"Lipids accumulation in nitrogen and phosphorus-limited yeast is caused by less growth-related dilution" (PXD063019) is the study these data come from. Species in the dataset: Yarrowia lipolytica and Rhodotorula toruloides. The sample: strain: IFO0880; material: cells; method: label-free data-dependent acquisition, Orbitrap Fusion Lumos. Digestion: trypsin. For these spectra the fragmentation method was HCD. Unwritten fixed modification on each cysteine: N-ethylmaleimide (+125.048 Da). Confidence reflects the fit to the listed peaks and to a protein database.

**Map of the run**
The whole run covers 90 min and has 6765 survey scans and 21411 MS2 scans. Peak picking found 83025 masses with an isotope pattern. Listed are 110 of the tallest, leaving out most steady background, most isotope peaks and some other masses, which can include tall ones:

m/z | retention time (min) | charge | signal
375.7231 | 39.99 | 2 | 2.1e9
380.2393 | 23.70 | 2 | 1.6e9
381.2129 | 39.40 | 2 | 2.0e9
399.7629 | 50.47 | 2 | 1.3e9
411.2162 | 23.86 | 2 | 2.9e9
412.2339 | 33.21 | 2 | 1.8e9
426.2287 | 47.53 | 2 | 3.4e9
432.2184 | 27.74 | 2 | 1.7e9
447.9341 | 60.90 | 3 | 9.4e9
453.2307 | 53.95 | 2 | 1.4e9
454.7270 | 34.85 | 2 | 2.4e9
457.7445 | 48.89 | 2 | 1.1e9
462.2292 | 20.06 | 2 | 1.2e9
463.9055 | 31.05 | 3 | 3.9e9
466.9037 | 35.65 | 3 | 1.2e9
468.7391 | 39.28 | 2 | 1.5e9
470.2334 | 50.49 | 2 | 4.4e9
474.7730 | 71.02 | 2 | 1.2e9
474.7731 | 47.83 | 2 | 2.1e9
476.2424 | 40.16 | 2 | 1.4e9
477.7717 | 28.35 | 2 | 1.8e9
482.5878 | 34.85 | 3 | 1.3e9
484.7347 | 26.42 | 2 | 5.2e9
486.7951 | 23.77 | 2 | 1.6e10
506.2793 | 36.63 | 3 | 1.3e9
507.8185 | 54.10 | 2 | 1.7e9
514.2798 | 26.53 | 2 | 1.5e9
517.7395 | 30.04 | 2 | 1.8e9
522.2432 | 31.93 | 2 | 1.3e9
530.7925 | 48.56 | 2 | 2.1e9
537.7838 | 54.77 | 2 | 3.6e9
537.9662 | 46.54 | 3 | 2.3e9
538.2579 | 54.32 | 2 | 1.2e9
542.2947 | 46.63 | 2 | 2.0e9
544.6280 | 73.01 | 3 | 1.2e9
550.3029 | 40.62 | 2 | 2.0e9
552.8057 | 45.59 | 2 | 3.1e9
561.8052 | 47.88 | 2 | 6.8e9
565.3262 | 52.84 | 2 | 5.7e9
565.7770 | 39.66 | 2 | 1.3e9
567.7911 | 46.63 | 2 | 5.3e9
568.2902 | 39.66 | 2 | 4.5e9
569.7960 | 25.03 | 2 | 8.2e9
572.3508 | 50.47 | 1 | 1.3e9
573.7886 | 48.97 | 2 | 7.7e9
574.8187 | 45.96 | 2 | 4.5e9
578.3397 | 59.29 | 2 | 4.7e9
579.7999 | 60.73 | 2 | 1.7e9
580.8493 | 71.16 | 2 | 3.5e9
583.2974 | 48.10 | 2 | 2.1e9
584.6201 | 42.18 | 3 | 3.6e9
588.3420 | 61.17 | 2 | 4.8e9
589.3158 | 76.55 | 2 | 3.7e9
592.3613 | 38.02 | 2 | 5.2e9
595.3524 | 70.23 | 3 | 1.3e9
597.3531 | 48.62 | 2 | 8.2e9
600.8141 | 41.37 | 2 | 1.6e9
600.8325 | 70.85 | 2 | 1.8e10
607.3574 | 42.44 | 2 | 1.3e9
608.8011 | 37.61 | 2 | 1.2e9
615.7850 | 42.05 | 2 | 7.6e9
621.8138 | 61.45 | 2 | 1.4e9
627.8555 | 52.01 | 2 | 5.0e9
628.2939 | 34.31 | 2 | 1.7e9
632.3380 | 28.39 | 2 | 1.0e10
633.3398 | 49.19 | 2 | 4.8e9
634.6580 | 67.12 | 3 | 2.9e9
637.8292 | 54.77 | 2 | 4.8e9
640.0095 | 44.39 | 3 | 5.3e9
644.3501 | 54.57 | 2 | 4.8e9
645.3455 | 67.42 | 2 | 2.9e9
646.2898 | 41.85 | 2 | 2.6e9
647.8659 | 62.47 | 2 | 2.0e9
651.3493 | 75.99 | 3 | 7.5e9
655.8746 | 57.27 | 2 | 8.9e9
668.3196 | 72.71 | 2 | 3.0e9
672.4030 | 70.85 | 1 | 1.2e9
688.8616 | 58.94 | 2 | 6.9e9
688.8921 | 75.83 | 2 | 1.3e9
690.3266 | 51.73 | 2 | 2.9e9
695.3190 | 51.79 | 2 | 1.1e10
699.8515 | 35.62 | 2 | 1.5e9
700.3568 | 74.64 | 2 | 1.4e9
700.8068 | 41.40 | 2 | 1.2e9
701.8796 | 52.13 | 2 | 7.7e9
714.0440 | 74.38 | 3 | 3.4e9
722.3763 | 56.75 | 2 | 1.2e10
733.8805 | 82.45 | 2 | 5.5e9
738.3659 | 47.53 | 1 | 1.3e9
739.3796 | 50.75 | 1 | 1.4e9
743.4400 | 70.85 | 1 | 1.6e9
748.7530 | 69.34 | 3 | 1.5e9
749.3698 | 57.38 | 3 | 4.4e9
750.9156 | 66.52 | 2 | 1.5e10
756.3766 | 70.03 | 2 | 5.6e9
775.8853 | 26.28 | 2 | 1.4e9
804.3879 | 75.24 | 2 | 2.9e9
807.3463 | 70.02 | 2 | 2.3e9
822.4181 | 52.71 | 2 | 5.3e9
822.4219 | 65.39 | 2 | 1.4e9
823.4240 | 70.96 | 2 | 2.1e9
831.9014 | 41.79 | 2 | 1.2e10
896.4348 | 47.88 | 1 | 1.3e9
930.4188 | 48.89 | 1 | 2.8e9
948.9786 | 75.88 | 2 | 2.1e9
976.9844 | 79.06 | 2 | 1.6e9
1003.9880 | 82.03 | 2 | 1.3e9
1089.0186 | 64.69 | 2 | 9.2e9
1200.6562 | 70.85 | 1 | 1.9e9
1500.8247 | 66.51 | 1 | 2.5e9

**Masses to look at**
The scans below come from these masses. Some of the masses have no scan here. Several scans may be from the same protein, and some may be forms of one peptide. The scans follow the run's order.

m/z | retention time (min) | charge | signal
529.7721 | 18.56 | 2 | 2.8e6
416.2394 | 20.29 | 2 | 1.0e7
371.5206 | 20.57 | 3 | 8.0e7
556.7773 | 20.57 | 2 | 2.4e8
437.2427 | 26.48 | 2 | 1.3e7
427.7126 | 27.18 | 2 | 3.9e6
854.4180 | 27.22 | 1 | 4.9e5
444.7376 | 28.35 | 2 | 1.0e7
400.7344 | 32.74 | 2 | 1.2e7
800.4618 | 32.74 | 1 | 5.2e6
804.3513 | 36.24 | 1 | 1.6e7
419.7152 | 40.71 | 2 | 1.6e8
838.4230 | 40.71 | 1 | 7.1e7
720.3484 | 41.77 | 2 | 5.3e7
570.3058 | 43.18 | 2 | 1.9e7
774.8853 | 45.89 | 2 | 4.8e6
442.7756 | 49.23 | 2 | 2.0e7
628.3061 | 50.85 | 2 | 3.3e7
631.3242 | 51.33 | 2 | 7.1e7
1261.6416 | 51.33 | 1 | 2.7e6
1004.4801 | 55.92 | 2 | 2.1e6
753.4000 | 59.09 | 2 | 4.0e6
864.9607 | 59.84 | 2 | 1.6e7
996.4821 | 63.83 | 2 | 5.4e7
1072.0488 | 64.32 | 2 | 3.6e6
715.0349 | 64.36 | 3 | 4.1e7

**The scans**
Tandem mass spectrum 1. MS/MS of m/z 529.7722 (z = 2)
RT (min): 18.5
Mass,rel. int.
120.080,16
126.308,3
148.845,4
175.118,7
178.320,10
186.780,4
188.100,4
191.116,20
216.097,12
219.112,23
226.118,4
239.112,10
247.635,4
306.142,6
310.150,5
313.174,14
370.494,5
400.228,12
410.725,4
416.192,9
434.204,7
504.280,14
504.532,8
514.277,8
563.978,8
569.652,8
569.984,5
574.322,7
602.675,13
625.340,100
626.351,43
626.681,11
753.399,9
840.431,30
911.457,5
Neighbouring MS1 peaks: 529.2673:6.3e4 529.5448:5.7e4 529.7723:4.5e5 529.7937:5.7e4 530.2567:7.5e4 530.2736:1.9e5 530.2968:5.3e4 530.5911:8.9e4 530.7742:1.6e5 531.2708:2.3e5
Peak assignments: 175.118: y1, 400.228: y3, 625.340: y5, 313.174: y5++, 753.399: y6, 840.431: y7, 911.457: y8, 219.112: b2, 306.142: b3, 434.204: b4, 416.192: b4-H2O, 191.116: a2, 188.100: int SQ-CO, 216.097: int SQ, 226.118: int QP, 120.080: Imm-F
Leading candidate: FASQPQPQR
Assignment confidence: very strong
Protein: BY PROTMAP: gi|472583799|gb|EMS21423.1| epidermal growth factor receptor substrate 15 [Rhodosporidium toruloides NP11] gi|647402217|emb|CDR48498.1| RHTO0S18e01376g1_1 [Rhodosporidium toruloides] (FGENESH: predicted gene_4.77, A0A0K3CD12)

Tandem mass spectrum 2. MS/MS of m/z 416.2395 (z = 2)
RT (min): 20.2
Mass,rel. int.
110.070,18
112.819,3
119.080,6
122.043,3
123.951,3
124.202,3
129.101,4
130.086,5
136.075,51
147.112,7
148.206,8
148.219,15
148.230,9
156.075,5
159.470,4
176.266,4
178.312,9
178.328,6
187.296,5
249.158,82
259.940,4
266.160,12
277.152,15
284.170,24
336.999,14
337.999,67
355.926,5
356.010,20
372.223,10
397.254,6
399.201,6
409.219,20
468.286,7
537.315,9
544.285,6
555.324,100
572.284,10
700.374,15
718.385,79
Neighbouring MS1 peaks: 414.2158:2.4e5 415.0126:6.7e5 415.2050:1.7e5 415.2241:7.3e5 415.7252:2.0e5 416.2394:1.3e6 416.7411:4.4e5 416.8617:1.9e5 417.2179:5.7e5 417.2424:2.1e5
Peak assignments: 147.112: y1, 284.170: y2, 397.254: y3, 468.286: y4, 555.324: y5, 718.385: y6, 277.152: b2, 129.101: y1-H2O, 130.086: y1-NH3, 266.160: y2-H2O, 537.315: y5-H2O, 700.374: y6-H2O, 249.158: a2, 409.219: int SALH, 110.070: Imm-H, 136.075: Imm-Y
Leading candidate: IYSALHK
Assignment confidence: very strong
Protein: Ribosomal protein (AAT19DRAFT_14200, A0A2T0AAZ1)

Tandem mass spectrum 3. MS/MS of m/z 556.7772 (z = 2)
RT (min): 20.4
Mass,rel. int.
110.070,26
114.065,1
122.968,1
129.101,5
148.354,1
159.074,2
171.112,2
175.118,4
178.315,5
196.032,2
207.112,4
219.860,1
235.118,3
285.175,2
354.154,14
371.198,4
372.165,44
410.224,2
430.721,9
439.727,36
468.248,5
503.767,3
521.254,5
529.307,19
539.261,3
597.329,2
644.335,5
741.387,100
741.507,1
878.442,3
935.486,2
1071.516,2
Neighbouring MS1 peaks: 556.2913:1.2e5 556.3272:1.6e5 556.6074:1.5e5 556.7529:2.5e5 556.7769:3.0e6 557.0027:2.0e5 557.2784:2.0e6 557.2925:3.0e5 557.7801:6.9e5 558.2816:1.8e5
Peak assignments: 175.118: y1, 529.307: y5, 644.335: y6, 741.387: y7, 371.198: y7++, 878.442: y8, 439.727: y8++, 521.254: y9++, 372.165: b3, 430.721: y8-H2O++, 354.154: b3-H2O, 207.112: a2, 171.112: int VA, 235.118: int HP, 110.070: Imm-H
Leading candidate: AYHPDSPVAR
Assignment confidence: very strong
Protein: Ribosomal protein (AAT19DRAFT_14200, A0A2T0AAZ1)

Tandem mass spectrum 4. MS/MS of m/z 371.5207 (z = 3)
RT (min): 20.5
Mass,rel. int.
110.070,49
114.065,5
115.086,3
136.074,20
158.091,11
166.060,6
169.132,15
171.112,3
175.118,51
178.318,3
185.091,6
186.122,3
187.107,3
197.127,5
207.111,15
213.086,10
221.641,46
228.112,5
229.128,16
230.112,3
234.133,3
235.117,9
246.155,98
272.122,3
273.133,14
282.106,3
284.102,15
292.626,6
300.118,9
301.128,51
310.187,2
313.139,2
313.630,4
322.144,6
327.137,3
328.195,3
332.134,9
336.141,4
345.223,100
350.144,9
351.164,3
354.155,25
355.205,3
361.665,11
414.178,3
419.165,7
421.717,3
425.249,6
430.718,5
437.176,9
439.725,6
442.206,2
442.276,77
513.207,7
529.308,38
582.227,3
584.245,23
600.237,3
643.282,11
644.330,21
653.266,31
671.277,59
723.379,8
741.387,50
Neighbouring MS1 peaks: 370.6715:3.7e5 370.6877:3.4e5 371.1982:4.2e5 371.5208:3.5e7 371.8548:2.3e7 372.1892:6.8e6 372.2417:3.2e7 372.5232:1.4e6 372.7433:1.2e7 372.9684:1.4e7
The same neutral mass as scan 3, in a different charge state and at about the same time. Recurring here: scan 3's y1, y5, y6, y7 and y8++.
Peak assignments: 175.118: y1, 246.155: y2, 345.223: y3, 442.276: y4, 221.641: y4++, 529.308: y5, 644.330: y6, 741.387: y7, 439.725: y8++, 584.245: b5, 292.626: b5++, 671.277: b6, 336.141: b6++, 158.091: y1-NH3, 229.128: y2-NH3, 328.195: y3-NH3, 425.249: y4-NH3, 723.379: y7-H2O, 430.718: y8-H2O++, 354.155: b3-H2O, 653.266: b6-H2O, 327.137: b6-H2O++, 207.111: a2, 643.282: a6, 169.132: int PV-CO, 171.112: int VA, 185.091: int SP, 197.127: int PV, 213.086: int PD, 235.117: int HP, 273.133: int YH-CO, 282.106: int PDS-H2O, 300.118: int PDS, 301.128: int YH, 350.144: int HPD, 437.176: int HPDS, 513.207: int YHPD, 110.070: Imm-H, 136.074: Imm-Y
Leading candidate: AYHPDSPVAR
Assignment confidence: very strong
Protein: Ribosomal protein (AAT19DRAFT_14200, A0A2T0AAZ1)

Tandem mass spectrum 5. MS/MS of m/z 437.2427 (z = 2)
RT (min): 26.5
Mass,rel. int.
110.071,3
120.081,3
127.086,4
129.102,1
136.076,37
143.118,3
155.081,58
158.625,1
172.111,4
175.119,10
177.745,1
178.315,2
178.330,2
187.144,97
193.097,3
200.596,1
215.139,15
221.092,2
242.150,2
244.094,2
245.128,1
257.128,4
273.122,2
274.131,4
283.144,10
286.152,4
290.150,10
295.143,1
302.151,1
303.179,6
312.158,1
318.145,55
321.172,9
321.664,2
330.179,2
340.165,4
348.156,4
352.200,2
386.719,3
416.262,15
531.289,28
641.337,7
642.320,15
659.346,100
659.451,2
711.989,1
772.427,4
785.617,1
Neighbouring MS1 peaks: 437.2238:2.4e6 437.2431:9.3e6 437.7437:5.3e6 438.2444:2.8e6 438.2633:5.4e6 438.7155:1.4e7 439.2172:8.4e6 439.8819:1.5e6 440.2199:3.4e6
Peak assignments: 175.119: y1, 303.179: y2, 416.262: y3, 531.289: y4, 659.346: y5, 330.179: y5++, 772.427: y6, 386.719: y6++, 215.139: b2, 286.152: y2-NH3, 641.337: y5-H2O, 642.320: y5-NH3, 321.172: y5-H2O++, 321.664: y5-NH3++, 187.144: a2, 242.150: int LQ, 244.094: int QD
Leading candidate: TLQDLQR
Assignment confidence: very strong
Protein: Structural maintenance of chromosomes protein (FGENESH: predicted gene_18.26, A0A0K3CPF8)

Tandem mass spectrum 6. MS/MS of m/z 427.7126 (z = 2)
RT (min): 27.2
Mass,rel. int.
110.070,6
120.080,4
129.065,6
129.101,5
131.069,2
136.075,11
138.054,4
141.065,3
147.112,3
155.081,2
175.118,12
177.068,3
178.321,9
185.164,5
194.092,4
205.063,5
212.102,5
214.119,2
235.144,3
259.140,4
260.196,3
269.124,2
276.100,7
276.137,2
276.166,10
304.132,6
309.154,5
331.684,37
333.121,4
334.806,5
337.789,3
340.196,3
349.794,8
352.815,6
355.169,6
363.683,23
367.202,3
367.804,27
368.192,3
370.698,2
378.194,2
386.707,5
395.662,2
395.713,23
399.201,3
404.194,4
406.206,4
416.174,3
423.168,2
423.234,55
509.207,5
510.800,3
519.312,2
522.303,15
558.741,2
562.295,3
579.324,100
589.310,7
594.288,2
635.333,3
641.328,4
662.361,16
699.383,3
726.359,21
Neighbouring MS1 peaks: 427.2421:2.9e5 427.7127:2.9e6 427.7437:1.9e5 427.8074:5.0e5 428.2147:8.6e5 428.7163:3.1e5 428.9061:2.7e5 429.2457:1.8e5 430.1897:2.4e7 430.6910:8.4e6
Peak assignments: 175.118: y1, 276.166: y2, 423.234: y3, 522.303: y4, 579.324: y5, 726.359: y6, 363.683: y6++, 399.201: y7++, 129.065: b2, 276.100: b3, 333.121: b4, 259.140: y2-NH3, 406.206: y3-NH3, 562.295: y5-NH3, 662.361: y6-CH4SO, 331.684: y6-CH4SO++, 355.169: y6-NH3++, 367.202: y7-CH4SO++, 212.102: b3-CH4SO, 269.124: b4-CH4SO, 368.192: b5-CH4SO, 395.713: precursor-CH4SO++, 177.068: int M(ox)G-CO, 205.063: int M(ox)G, 304.132: int M(ox)GV, 120.080: Imm-F
Leading candidate: GAM(ox)GVFTR
Assignment confidence: very strong
Protein: Ribosomal protein (AAT19DRAFT_14200, A0A2T0AAZ1)

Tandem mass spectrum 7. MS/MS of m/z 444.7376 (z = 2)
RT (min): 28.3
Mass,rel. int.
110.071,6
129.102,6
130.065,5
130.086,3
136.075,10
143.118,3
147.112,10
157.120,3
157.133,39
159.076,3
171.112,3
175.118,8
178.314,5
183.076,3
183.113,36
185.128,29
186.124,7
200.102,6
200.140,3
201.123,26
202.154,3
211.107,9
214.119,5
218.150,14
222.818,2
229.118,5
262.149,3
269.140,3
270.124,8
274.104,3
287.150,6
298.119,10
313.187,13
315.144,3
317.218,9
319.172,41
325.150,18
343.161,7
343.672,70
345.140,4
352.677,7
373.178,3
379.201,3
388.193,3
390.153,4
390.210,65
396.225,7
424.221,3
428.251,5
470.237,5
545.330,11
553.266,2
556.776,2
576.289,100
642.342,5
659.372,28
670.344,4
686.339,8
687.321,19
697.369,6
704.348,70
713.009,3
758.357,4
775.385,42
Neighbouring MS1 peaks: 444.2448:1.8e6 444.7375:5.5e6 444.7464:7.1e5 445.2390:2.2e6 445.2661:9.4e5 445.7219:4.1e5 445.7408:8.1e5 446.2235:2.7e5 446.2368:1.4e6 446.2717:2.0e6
Peak assignments: 175.118: y1, 262.149: y2, 319.172: y3, 390.210: y4, 576.289: y5, 704.348: y6, 352.677: y6++, 775.385: y7, 388.193: y7++, 185.128: b2, 313.187: b3, 686.339: y6-H2O, 687.321: y6-NH3, 343.672: y6-H2O++, 758.357: y7-NH3, 157.133: a2, 200.102: int AQ, 287.150: int QW-CO, 315.144: int QW
Leading candidate: LAQWAGSR
Assignment confidence: very strong
Protein: RHTO0S08e00496g1_1 (RHTO0S_08e00496g, A0A061B8Y1)

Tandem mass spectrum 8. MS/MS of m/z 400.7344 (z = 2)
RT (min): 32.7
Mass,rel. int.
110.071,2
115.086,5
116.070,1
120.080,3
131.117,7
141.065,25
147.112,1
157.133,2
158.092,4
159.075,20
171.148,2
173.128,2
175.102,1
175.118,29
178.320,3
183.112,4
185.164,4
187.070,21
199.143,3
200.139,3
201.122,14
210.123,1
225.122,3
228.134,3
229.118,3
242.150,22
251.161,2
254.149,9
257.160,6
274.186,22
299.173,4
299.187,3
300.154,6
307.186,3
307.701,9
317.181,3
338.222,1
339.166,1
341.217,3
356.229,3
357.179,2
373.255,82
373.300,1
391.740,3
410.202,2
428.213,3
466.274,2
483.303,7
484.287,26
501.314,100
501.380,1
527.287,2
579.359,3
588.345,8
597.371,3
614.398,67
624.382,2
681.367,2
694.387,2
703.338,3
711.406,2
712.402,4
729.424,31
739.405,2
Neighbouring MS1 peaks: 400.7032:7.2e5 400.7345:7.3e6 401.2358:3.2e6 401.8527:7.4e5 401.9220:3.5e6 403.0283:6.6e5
Peak assignments: 175.118: y1, 274.186: y2, 373.255: y3, 501.314: y4, 251.161: y4++, 614.398: y5, 307.701: y5++, 729.424: y6, 187.070: b2, 300.154: b3, 428.213: b4, 527.287: b5, 158.092: y1-NH3, 257.160: y2-NH3, 356.229: y3-NH3, 483.303: y4-H2O, 484.287: y4-NH3, 597.371: y5-NH3, 299.187: y5-NH3++, 711.406: y6-H2O, 712.402: y6-NH3, 410.202: b4-H2O, 159.075: a2, 171.148: int VV-CO, 199.143: int VV, 200.139: int QV-CO, 201.122: int DL-CO, 228.134: int QV, 229.118: int DL, 242.150: int LQ, 341.217: int LQV, 357.179: int DLQ
Leading candidate: ADLQVVR
Assignment confidence: very strong
Protein: Structural maintenance of chromosomes protein (FGENESH: predicted gene_18.26, A0A0K3CPF8)

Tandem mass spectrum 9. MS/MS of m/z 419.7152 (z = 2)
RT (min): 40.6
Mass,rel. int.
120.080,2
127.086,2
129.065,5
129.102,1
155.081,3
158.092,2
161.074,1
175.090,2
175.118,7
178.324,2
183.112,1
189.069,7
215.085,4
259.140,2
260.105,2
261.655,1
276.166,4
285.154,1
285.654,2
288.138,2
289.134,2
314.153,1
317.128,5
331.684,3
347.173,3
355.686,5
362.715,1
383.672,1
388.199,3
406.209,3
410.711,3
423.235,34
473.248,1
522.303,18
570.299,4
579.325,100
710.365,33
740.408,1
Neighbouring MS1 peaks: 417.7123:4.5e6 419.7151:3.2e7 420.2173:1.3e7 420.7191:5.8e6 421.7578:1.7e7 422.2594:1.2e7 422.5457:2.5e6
Compared with scan 6, this peptide measures about 15.99 Da lighter. Shared peaks include that scan's b2, y1, y2, y3, y4 and y5. Moved by the same mass, divided by the ion's charge: scan 6's b3 to 260.105, b4 to 317.128, y6 to 710.365, y6++ to 355.686.
Peak assignments: 175.118: y1, 276.166: y2, 423.235: y3, 522.303: y4, 261.655: y4++, 579.325: y5, 710.365: y6, 355.686: y6++, 129.065: b2, 260.105: b3, 317.128: b4, 158.092: y1-NH3, 259.140: y2-NH3, 406.209: y3-NH3, 347.173: y6-NH3++, 289.134: a4, 410.711: precursor-H2O++, 161.074: int MG-CO, 189.069: int MG, 288.138: int MGV, 120.080: Imm-F
Leading candidate: GAMGVFTR
Assignment confidence: very strong
Protein: Ribosomal protein (AAT19DRAFT_14200, A0A2T0AAZ1)

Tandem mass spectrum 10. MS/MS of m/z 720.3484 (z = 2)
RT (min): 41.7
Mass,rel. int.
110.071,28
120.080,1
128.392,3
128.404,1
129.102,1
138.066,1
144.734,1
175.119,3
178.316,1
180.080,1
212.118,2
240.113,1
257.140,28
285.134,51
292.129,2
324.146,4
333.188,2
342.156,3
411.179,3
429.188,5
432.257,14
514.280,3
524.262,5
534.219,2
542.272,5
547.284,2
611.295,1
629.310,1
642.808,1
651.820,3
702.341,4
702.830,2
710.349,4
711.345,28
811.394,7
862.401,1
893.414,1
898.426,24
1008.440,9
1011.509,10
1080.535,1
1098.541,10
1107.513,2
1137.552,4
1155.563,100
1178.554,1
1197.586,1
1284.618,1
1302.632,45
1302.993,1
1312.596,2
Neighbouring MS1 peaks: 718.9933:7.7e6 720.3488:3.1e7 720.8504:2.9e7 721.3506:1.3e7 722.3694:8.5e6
Peak assignments: 175.119: y1, 333.188: y3, 432.257: y4, 547.284: y5, 710.349: y6, 811.394: y7, 898.426: y8, 1011.509: y9, 1098.541: y10, 1155.563: y11, 1302.632: y12, 651.820: y12++, 285.134: b2, 342.156: b3, 429.188: b4, 542.272: b5, 629.310: b6, 893.414: b8, 1008.440: b9, 1107.513: b10, 1178.554: b11, 1080.535: y10-H2O, 1137.552: y11-H2O, 1284.618: y12-H2O, 642.808: y12-H2O++, 324.146: b3-H2O, 411.179: b4-H2O, 524.262: b5-H2O, 611.295: b6-H2O, 257.140: a2, 514.280: a5, 711.345: precursor-H2O++, 292.129: int FGS, 110.071: Imm-H, 120.080: Imm-F
Leading candidate: HFGSISTYDVASR
Assignment confidence: very strong
Protein: glycogenin glucosyltransferase (FGENESH: predicted gene_5.218, A0A0K3CE13)

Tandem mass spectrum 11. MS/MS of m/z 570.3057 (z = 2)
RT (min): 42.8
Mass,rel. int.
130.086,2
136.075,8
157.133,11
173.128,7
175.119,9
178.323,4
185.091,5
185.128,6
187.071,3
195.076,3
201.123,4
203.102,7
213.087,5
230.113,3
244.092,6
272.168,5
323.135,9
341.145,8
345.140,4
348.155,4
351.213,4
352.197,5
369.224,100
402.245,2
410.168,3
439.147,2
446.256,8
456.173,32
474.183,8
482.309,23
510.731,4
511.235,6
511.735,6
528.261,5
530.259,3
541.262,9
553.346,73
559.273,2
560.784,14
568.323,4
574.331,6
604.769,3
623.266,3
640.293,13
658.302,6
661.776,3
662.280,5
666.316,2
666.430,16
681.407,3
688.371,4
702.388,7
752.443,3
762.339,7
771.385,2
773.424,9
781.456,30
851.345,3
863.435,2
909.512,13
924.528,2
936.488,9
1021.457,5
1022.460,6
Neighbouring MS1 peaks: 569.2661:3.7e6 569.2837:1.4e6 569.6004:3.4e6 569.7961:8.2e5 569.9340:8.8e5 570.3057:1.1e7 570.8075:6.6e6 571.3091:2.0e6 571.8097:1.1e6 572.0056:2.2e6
Peak assignments: 175.119: y1, 272.168: y2, 369.224: y3, 482.309: y4, 553.346: y5, 666.430: y6, 781.456: y7, 909.512: y8, 474.183: b4, 658.302: b6, 771.385: b7, 351.213: y3-H2O, 352.197: y3-NH3, 446.256: y8-H2O++, 213.087: b2-H2O, 341.145: b3-H2O, 456.173: b4-H2O, 640.293: b6-H2O, 203.102: a2, 157.133: int IA-CO, 185.128: int IA, 230.113: int TQ, 244.092: int QD, 345.140: int TQD
Leading candidate: ETQDIALPPR
Assignment confidence: very strong
Protein: Ribosomal protein (AAT19DRAFT_14200, A0A2T0AAZ1)
Probably co-isolated: GSCHIGGNVATNAGGLR, 3+, precursor 570.28. Ions: 402.245: y4, 688.371: y7, 851.345: b8, 1021.457: b10

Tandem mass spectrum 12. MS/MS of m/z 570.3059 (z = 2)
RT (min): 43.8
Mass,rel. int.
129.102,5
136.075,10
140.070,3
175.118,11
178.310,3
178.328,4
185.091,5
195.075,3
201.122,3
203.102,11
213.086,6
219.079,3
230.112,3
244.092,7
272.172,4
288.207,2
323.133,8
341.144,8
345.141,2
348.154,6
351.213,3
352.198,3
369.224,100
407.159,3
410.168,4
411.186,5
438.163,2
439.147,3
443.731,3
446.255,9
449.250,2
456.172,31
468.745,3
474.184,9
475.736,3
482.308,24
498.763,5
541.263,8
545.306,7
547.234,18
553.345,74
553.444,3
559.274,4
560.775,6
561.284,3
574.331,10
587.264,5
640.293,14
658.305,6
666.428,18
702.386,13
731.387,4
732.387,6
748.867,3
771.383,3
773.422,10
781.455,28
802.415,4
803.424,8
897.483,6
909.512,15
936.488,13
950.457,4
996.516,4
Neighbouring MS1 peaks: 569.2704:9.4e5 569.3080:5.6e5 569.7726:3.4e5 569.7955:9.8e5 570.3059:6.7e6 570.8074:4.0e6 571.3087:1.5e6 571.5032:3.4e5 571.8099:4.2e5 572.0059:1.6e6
The same precursor as scan 11. Recurring here: that scan's y1, y2, y3, y4, y5, y6, y7 and y8.
Peak assignments: 175.118: y1, 272.172: y2, 369.224: y3, 482.308: y4, 553.345: y5, 666.428: y6, 781.455: y7, 909.512: y8, 474.184: b4, 587.264: b5, 658.305: b6, 771.383: b7, 351.213: y3-H2O, 352.198: y3-NH3, 446.255: y8-H2O++, 213.086: b2-H2O, 341.144: b3-H2O, 456.172: b4-H2O, 640.293: b6-H2O, 203.102: a2, 559.274: a5, 230.112: int TQ, 244.092: int QD, 345.141: int TQD
Leading candidate: ETQDIALPPR
Assignment confidence: very strong
Protein: Ribosomal protein (AAT19DRAFT_14200, A0A2T0AAZ1)

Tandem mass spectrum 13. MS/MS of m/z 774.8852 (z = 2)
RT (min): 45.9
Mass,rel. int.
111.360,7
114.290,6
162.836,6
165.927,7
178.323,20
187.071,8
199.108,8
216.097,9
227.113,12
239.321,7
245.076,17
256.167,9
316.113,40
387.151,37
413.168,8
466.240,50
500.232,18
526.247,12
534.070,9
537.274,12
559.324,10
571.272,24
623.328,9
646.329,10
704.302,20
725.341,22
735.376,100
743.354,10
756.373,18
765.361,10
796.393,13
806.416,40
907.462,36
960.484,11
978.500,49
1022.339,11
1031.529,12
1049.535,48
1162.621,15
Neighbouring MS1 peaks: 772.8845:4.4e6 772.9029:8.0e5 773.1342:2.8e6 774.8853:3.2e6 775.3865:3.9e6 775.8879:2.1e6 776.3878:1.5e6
Peak assignments: 227.113: y2, 466.240: y5, 537.274: y6, 735.376: y8, 806.416: y9, 907.462: y10, 978.500: y11, 1049.535: y12, 1162.621: y13, 245.076: b2, 316.113: b3, 387.151: b4, 500.232: b5, 571.272: b6, 743.354: b8, 960.484: y11-H2O, 1031.529: y12-H2O, 725.341: b8-H2O, 199.108: int PT, 256.167: int AAL
Leading candidate: DEAALAATAPTAPAAHA
Assignment confidence: very strong
Protein: BY PROTMAP: gi|472583799|gb|EMS21423.1| epidermal growth factor receptor substrate 15 [Rhodosporidium toruloides NP11] gi|647402217|emb|CDR48498.1| RHTO0S18e01376g1_1 [Rhodosporidium toruloides] (FGENESH: predicted gene_4.77, A0A0K3CD12)

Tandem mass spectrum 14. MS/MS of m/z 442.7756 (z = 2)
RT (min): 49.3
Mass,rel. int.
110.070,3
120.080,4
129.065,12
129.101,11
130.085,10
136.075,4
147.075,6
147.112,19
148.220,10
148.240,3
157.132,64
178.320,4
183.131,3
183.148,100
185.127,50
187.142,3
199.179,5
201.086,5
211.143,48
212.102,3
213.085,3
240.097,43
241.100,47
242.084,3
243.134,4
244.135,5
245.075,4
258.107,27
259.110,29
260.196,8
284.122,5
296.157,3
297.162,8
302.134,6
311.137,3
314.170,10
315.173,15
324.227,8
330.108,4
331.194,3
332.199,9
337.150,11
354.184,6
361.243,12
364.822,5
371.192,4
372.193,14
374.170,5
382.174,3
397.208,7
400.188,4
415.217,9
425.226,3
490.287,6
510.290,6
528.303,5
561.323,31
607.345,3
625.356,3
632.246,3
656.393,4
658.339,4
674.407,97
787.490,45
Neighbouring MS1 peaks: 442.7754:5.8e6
Peak assignments: 147.112: y1, 260.196: y2, 361.243: y3, 490.287: y4, 561.323: y5, 674.407: y6, 787.490: y7, 211.143: b2, 324.227: b3, 625.356: b6, 129.101: y1-H2O, 130.085: y1-NH3, 656.393: y6-H2O, 607.345: b6-H2O, 183.148: a2, 157.132: int LA-CO, 185.127: int LA, 201.086: int AE, 284.122: int AET-H2O, 296.157: int LAE-H2O, 302.134: int AET, 314.170: int LAE, 415.217: int LAET
Leading candidate: PLLAETLK
Assignment confidence: very strong
Protein: Dynactin subunit 3 (FGENESH: predicted gene_7.13, A0A0K3CGQ0)

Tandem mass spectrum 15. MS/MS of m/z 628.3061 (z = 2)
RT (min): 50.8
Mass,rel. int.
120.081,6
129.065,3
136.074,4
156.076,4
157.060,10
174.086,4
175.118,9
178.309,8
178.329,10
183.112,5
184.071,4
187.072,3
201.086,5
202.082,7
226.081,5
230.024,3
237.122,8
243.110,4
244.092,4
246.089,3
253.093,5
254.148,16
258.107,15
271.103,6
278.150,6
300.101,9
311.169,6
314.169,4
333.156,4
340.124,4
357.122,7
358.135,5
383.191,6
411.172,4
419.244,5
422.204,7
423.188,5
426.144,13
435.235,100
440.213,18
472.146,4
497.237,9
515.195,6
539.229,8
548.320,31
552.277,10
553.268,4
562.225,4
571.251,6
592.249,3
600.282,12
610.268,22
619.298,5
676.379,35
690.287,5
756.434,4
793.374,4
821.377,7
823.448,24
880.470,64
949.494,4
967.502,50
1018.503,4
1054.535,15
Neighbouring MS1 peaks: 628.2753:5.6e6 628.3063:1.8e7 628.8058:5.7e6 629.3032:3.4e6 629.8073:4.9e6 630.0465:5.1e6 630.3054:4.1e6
Peak assignments: 175.118: y1, 435.235: y3, 548.320: y4, 676.379: y5, 823.448: y6, 880.470: y7, 967.502: y8, 1054.535: y9, 202.082: b3, 821.377: b9, 949.494: y8-H2O, 184.071: b3-H2O, 271.103: b4-H2O, 358.135: b5-H2O, 562.225: b7-H2O, 690.287: b8-H2O, 174.086: a3, 619.298: precursor-H2O++, 333.156: int GFQ, 120.081: Imm-F, 136.074: Imm-Y
Leading candidate: GGSSSGFQIPYR
Assignment confidence: very strong
Protein: Proteophosphoglycan ppg4 (AAT19DRAFT_13073, A0A2T0ADH0)

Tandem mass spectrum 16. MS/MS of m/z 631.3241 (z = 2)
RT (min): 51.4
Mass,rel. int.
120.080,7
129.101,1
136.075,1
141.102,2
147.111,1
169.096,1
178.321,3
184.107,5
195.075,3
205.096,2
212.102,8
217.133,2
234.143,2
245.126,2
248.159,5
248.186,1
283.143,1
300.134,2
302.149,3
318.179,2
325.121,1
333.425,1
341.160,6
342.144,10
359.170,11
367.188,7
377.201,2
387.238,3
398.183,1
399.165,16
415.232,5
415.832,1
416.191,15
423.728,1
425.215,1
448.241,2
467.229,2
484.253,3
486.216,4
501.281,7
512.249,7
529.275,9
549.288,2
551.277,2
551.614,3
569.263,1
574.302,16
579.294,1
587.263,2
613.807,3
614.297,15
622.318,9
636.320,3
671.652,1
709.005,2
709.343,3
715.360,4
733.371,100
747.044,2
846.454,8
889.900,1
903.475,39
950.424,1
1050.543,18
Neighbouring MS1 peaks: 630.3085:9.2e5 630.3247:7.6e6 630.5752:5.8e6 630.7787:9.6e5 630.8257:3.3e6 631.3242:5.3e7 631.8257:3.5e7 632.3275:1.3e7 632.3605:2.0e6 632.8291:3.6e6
Peak assignments: 147.111: y1, 248.159: y2, 377.201: y3, 448.241: y4, 549.288: y5, 636.320: y6, 733.371: y7, 367.188: y7++, 846.454: y8, 423.728: y8++, 903.475: y9, 1050.543: y10, 574.302: y11++, 212.102: b2, 359.170: b3, 416.191: b4, 529.275: b5, 129.101: y1-H2O, 715.360: y7-H2O, 195.075: b2-NH3, 341.160: b3-H2O, 342.144: b3-NH3, 398.183: b4-H2O, 399.165: b4-NH3, 512.249: b5-NH3, 184.107: a2, 501.281: a5, 622.318: precursor-H2O++, 205.096: int FG, 217.133: int PF-CO, 245.126: int PF, 302.149: int PFG, 318.179: int FGI, 415.232: int PFGI, 486.216: int PSTAE, 587.263: int PSTAET, 120.080: Imm-F
Leading candidate: NPFGIPSTAETK
Assignment confidence: very strong
Protein: BY PROTMAP: gi|472583799|gb|EMS21423.1| epidermal growth factor receptor substrate 15 [Rhodosporidium toruloides NP11] gi|647402217|emb|CDR48498.1| RHTO0S18e01376g1_1 [Rhodosporidium toruloides] (FGENESH: predicted gene_4.77, A0A0K3CD12)

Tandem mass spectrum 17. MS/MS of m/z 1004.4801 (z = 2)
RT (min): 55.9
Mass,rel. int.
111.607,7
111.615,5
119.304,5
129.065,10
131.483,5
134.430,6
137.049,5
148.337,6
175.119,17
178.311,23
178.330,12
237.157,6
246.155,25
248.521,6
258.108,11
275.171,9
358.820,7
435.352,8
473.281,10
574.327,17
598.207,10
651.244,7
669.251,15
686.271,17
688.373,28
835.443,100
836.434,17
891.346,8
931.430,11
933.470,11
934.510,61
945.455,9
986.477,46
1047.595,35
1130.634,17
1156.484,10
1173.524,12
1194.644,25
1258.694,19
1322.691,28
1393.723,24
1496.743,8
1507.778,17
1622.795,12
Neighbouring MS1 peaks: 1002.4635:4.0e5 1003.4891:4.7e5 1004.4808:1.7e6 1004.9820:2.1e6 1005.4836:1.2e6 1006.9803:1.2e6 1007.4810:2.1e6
Peak assignments: 175.119: y1, 246.155: y2, 473.281: y4, 574.327: y5, 688.373: y6, 835.443: y7, 934.510: y8, 1047.595: y9, 1194.644: y10, 1322.691: y11, 1393.723: y12, 1507.778: y13, 1622.795: y14, 129.065: b2, 686.271: b7, 1173.524: b11, 1130.634: y10-CH4SO, 1258.694: y11-CH4SO, 931.430: y16-H2O++, 598.207: b6-NH3, 669.251: b7-NH3, 1156.484: b11-NH3, 258.108: int QE
Leading candidate: GAQEDNAQM(ox)LVFNTQVAR
Assignment confidence: very strong
Protein: Structural maintenance of chromosomes protein (FGENESH: predicted gene_18.26, A0A0K3CPF8)

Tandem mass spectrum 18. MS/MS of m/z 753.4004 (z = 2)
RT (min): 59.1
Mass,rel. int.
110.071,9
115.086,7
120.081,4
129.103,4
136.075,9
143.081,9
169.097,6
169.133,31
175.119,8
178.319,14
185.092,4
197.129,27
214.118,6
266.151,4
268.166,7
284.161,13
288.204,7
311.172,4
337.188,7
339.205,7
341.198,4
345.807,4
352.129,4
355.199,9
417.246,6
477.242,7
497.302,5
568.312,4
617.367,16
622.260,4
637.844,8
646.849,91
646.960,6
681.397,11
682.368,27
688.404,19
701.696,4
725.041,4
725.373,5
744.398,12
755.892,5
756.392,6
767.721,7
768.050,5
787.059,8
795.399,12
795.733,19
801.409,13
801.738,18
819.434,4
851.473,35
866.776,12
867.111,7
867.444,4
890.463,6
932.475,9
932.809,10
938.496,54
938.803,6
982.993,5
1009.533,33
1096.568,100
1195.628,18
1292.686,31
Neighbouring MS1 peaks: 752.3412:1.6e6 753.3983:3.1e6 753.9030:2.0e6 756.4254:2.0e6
Peak assignments: 175.119: y1, 288.204: y2, 417.246: y3, 617.367: y5, 688.404: y6, 851.473: y7, 938.496: y8, 1009.533: y9, 1096.568: y10, 1195.628: y11, 1292.686: y12, 646.849: y12++, 682.368: y13++, 143.081: b2, 214.118: b3, 311.172: b4, 568.312: b7, 637.844: y12-H2O++, 115.086: a2, 744.398: precursor-H2O++, 169.097: int AP, 169.133: int PV-CO, 197.129: int PV, 266.151: int PVS-H2O, 268.166: int APV, 284.161: int PVS, 339.205: int AAPV, 355.199: int APVS, 136.075: Imm-Y
Leading candidate: AAAPVSASYASLELR
Assignment confidence: very strong
Protein: Dynactin subunit 3 (FGENESH: predicted gene_7.13, A0A0K3CGQ0)

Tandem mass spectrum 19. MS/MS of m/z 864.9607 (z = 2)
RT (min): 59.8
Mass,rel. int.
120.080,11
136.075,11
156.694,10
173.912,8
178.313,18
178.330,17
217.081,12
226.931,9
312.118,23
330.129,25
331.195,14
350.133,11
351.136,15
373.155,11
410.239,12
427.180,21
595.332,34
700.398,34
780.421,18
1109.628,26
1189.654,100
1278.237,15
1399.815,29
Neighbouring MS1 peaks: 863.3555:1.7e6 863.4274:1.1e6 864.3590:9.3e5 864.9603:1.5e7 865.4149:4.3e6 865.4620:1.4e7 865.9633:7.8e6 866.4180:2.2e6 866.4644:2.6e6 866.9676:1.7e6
Peak assignments: 331.195: y3, 780.421: y7, 1189.654: y11, 595.332: y11++, 700.398: y13++, 330.129: b3, 427.180: b4, 312.118: b3-H2O, 217.081: int SE, 410.239: int LPAQ, 136.075: Imm-Y
Leading candidate: (ac)-ASEPLPAQLSAYKPSK
Assignment confidence: strong
Protein: BY PROTMAP: gi|472583799|gb|EMS21423.1| epidermal growth factor receptor substrate 15 [Rhodosporidium toruloides NP11] gi|647402217|emb|CDR48498.1| RHTO0S18e01376g1_1 [Rhodosporidium toruloides] (FGENESH: predicted gene_4.77, A0A0K3CD12)

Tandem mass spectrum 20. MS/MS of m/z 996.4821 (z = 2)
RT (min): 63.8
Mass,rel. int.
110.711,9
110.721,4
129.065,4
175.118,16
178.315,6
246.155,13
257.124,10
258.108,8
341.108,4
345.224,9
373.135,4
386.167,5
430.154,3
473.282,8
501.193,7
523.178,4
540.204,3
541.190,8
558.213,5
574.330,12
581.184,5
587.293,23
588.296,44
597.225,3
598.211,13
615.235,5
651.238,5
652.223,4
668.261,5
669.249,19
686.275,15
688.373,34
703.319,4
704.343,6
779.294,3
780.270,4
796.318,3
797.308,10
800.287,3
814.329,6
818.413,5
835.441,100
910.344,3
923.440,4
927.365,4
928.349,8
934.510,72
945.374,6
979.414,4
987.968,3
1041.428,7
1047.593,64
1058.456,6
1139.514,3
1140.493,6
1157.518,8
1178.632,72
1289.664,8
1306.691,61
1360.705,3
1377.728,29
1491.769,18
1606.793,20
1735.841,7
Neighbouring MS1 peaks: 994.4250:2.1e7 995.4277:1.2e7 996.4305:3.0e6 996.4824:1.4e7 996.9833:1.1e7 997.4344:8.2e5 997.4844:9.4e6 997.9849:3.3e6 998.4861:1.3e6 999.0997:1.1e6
Compared with scan 17, this peptide measures about 16.00 Da lighter. Recurring here: scan 17's y1, y2, y4, y5, y6, y7, y8 and y9. Moved by the same mass: that scan's b11 to 1157.518, y10 to 1178.632, y11 to 1306.691, y12 to 1377.728, y13 to 1491.769.
Peak assignments: 175.118: y1, 246.155: y2, 345.224: y3, 473.282: y4, 574.330: y5, 688.373: y6, 835.441: y7, 934.510: y8, 1047.593: y9, 1178.632: y10, 1306.691: y11, 1377.728: y12, 1491.769: y13, 1606.793: y14, 1735.841: y15, 129.065: b2, 257.124: b3, 386.167: b4, 501.193: b5, 615.235: b6, 686.275: b7, 814.329: b8, 945.374: b9, 1058.456: b10, 1157.518: b11, 818.413: y7-NH3, 1289.664: y11-NH3, 1360.705: y12-NH3, 923.440: y16-H2O++, 597.225: b6-H2O, 598.211: b6-NH3, 668.261: b7-H2O, 669.249: b7-NH3, 796.318: b8-H2O, 797.308: b8-NH3, 927.365: b9-H2O, 928.349: b9-NH3, 1041.428: b10-NH3, 1139.514: b11-H2O, 1140.493: b11-NH3, 987.968: precursor-NH3++, 258.108: int QE, 373.135: int QED, 430.154: int EDNA
Leading candidate: GAQEDNAQMLVFNTQVAR
Assignment confidence: very strong
Protein: Structural maintenance of chromosomes protein (FGENESH: predicted gene_18.26, A0A0K3CPF8)

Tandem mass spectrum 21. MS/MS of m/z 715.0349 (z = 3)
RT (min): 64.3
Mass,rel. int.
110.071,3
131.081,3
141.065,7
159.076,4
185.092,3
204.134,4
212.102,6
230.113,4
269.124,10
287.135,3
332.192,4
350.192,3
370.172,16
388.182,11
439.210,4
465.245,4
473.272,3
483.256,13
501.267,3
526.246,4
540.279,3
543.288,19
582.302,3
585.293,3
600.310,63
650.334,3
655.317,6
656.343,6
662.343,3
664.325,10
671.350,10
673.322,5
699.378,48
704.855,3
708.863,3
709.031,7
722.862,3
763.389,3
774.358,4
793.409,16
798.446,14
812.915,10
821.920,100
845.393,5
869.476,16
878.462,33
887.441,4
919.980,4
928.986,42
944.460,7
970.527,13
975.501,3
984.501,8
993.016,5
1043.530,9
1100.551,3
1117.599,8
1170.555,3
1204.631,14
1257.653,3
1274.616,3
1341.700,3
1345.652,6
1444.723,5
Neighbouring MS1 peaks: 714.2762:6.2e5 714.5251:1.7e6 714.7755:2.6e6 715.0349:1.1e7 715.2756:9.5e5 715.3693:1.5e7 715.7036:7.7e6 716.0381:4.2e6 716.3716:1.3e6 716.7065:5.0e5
Peak assignments: 204.134: y2, 332.192: y4, 543.288: y6, 600.310: y7, 699.378: y8, 350.192: y8++, 798.446: y9, 869.476: y10, 970.527: y11, 1117.599: y12, 1204.631: y13, 1341.700: y14, 671.350: y14++, 793.409: y16++, 821.920: y17++, 878.462: y18++, 928.986: y19++, 993.016: y20++, 1043.530: y21++, 159.076: b2, 287.135: b3, 388.182: b4, 501.267: b5, 1274.616: b12, 1345.652: b13, 1444.723: b14, 722.862: b14++, 662.343: y14-H2O++, 812.915: y17-H2O++, 919.980: y19-H2O++, 984.501: y20-NH3++, 141.065: b2-H2O, 269.124: b3-H2O, 370.172: b4-H2O, 483.256: b5-H2O, 540.279: b6-H2O, 664.325: b13-H2O++, 763.389: b15-H2O++, 131.081: a2, 473.272: a5, 709.031: precursor-H2O+++, 212.102: int PN, 230.113: int TQ, 439.210: int GPFH, 110.071: Imm-H
Leading candidate: GTQTIGPFHSFTAVVGPNGAGK
Assignment confidence: very strong
Protein: Structural maintenance of chromosomes protein (FGENESH: predicted gene_18.26, A0A0K3CPF8)

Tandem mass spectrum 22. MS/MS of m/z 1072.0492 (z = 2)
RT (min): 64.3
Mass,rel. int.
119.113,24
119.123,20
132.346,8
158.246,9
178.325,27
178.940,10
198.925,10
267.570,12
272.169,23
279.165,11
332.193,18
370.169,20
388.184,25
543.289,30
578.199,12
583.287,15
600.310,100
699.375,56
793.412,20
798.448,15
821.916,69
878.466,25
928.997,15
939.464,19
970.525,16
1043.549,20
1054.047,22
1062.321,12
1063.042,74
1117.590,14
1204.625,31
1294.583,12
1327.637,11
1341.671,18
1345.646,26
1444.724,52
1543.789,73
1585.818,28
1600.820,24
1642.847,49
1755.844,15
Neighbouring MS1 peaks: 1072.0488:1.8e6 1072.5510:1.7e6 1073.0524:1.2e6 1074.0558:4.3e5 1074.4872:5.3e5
The same neutral mass as scan 21, at another charge and at about the same time. The peaks in common include that scan's y12, y13, y14, y16++, y17++, y18++, y19++ and y21++.
Peak assignments: 332.193: y4, 543.289: y6, 600.310: y7, 699.375: y8, 798.448: y9, 970.525: y11, 1117.590: y12, 1204.625: y13, 1341.671: y14, 1585.818: y16, 793.412: y16++, 1642.847: y17, 821.916: y17++, 878.466: y18++, 928.997: y19++, 1043.549: y21++, 388.184: b4, 939.464: b9, 1345.646: b13, 1444.724: b14, 1543.789: b15, 1600.820: b16, 583.287: y7-NH3, 370.169: b4-H2O, 1327.637: b13-H2O, 1063.042: precursor-H2O++
Leading candidate: GTQTIGPFHSFTAVVGPNGAGK
Assignment confidence: very strong
Protein: Structural maintenance of chromosomes protein (FGENESH: predicted gene_18.26, A0A0K3CPF8)

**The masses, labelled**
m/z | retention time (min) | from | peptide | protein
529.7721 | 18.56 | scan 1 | FASQPQPQR | BY PROTMAP: gi|472583799|gb|EMS21423.1| epidermal growth factor receptor substrate 15 [Rhodosporidium toruloides NP11] gi|647402217|emb|CDR48498.1| RHTO0S18e01376g1_1 [Rhodosporidium toruloides] (A0A0K3CD12)
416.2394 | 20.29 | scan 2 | IYSALHK | Ribosomal protein (A0A2T0AAZ1)
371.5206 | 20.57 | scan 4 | AYHPDSPVAR | Ribosomal protein (A0A2T0AAZ1)
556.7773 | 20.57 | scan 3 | AYHPDSPVAR | Ribosomal protein (A0A2T0AAZ1)
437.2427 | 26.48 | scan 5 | TLQDLQR | Structural maintenance of chromosomes protein (A0A0K3CPF8)
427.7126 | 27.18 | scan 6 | GAM(ox)GVFTR | Ribosomal protein (A0A2T0AAZ1)
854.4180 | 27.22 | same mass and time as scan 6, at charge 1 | GAM(ox)GVFTR | Ribosomal protein (A0A2T0AAZ1)
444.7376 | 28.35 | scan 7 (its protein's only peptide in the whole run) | LAQWAGSR | RHTO0S08e00496g1_1 (A0A061B8Y1) (rests on one peptide)
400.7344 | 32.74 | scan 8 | ADLQVVR | Structural maintenance of chromosomes protein (A0A0K3CPF8)
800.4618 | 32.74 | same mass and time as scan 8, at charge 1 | ADLQVVR | Structural maintenance of chromosomes protein (A0A0K3CPF8)
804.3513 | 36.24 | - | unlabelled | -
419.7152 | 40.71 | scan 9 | GAMGVFTR | Ribosomal protein (A0A2T0AAZ1)
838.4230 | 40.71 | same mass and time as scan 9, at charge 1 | GAMGVFTR | Ribosomal protein (A0A2T0AAZ1)
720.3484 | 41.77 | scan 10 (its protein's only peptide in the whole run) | HFGSISTYDVASR | glycogenin glucosyltransferase (A0A0K3CE13) (rests on one peptide)
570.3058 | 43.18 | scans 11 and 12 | ETQDIALPPR | Ribosomal protein (A0A2T0AAZ1)
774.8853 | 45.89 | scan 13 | DEAALAATAPTAPAAHA | BY PROTMAP: gi|472583799|gb|EMS21423.1| epidermal growth factor receptor substrate 15 [Rhodosporidium toruloides NP11] gi|647402217|emb|CDR48498.1| RHTO0S18e01376g1_1 [Rhodosporidium toruloides] (A0A0K3CD12)
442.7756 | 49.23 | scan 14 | PLLAETLK | Dynactin subunit 3 (A0A0K3CGQ0)
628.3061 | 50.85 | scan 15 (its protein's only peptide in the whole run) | GGSSSGFQIPYR | Proteophosphoglycan ppg4 (A0A2T0ADH0) (rests on one peptide)
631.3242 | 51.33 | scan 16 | NPFGIPSTAETK | BY PROTMAP: gi|472583799|gb|EMS21423.1| epidermal growth factor receptor substrate 15 [Rhodosporidium toruloides NP11] gi|647402217|emb|CDR48498.1| RHTO0S18e01376g1_1 [Rhodosporidium toruloides] (A0A0K3CD12)
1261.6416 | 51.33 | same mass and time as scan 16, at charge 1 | NPFGIPSTAETK | BY PROTMAP: gi|472583799|gb|EMS21423.1| epidermal growth factor receptor substrate 15 [Rhodosporidium toruloides NP11] gi|647402217|emb|CDR48498.1| RHTO0S18e01376g1_1 [Rhodosporidium toruloides] (A0A0K3CD12)
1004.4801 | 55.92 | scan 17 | GAQEDNAQM(ox)LVFNTQVAR | Structural maintenance of chromosomes protein (A0A0K3CPF8)
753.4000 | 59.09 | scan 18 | AAAPVSASYASLELR | Dynactin subunit 3 (A0A0K3CGQ0)
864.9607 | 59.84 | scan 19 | (ac)-ASEPLPAQLSAYKPSK | BY PROTMAP: gi|472583799|gb|EMS21423.1| epidermal growth factor receptor substrate 15 [Rhodosporidium toruloides NP11] gi|647402217|emb|CDR48498.1| RHTO0S18e01376g1_1 [Rhodosporidium toruloides] (A0A0K3CD12)
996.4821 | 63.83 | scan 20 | GAQEDNAQMLVFNTQVAR | Structural maintenance of chromosomes protein (A0A0K3CPF8)
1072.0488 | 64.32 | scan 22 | GTQTIGPFHSFTAVVGPNGAGK | Structural maintenance of chromosomes protein (A0A0K3CPF8)
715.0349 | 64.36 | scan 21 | GTQTIGPFHSFTAVVGPNGAGK | Structural maintenance of chromosomes protein (A0A0K3CPF8)

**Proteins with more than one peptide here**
- Scans 1, 13, 16 and 19: 4 peptides of BY PROTMAP: gi|472583799|gb|EMS21423.1| epidermal growth factor receptor substrate 15 [Rhodosporidium toruloides NP11] gi|647402217|emb|CDR48498.1| RHTO0S18e01376g1_1 [Rhodosporidium toruloides] (FGENESH: predicted gene_4.77, A0A0K3CD12). These scans cover residues 2-17, 427-435, 729-745 and 871-882 of its 1438 residues.
- Scans 2, 3, 4, 6, 9, 11 and 12: 4 peptides of Ribosomal protein (AAT19DRAFT_14200, A0A2T0AAZ1). These scans cover residues 10-19, 33-42, 70-77 and 281-287 of its 533 residues.
- Scans 5, 8, 17, 20, 21 and 22: 4 peptides of Structural maintenance of chromosomes protein (FGENESH: predicted gene_18.26, A0A0K3CPF8). These scans cover residues 15-36, 521-527, 748-754 and 836-853 of its 1264 residues.
- Scans 14 and 18: 2 peptides of Dynactin subunit 3 (FGENESH: predicted gene_7.13, A0A0K3CGQ0). These scans cover residues 153-175 of its 222 residues.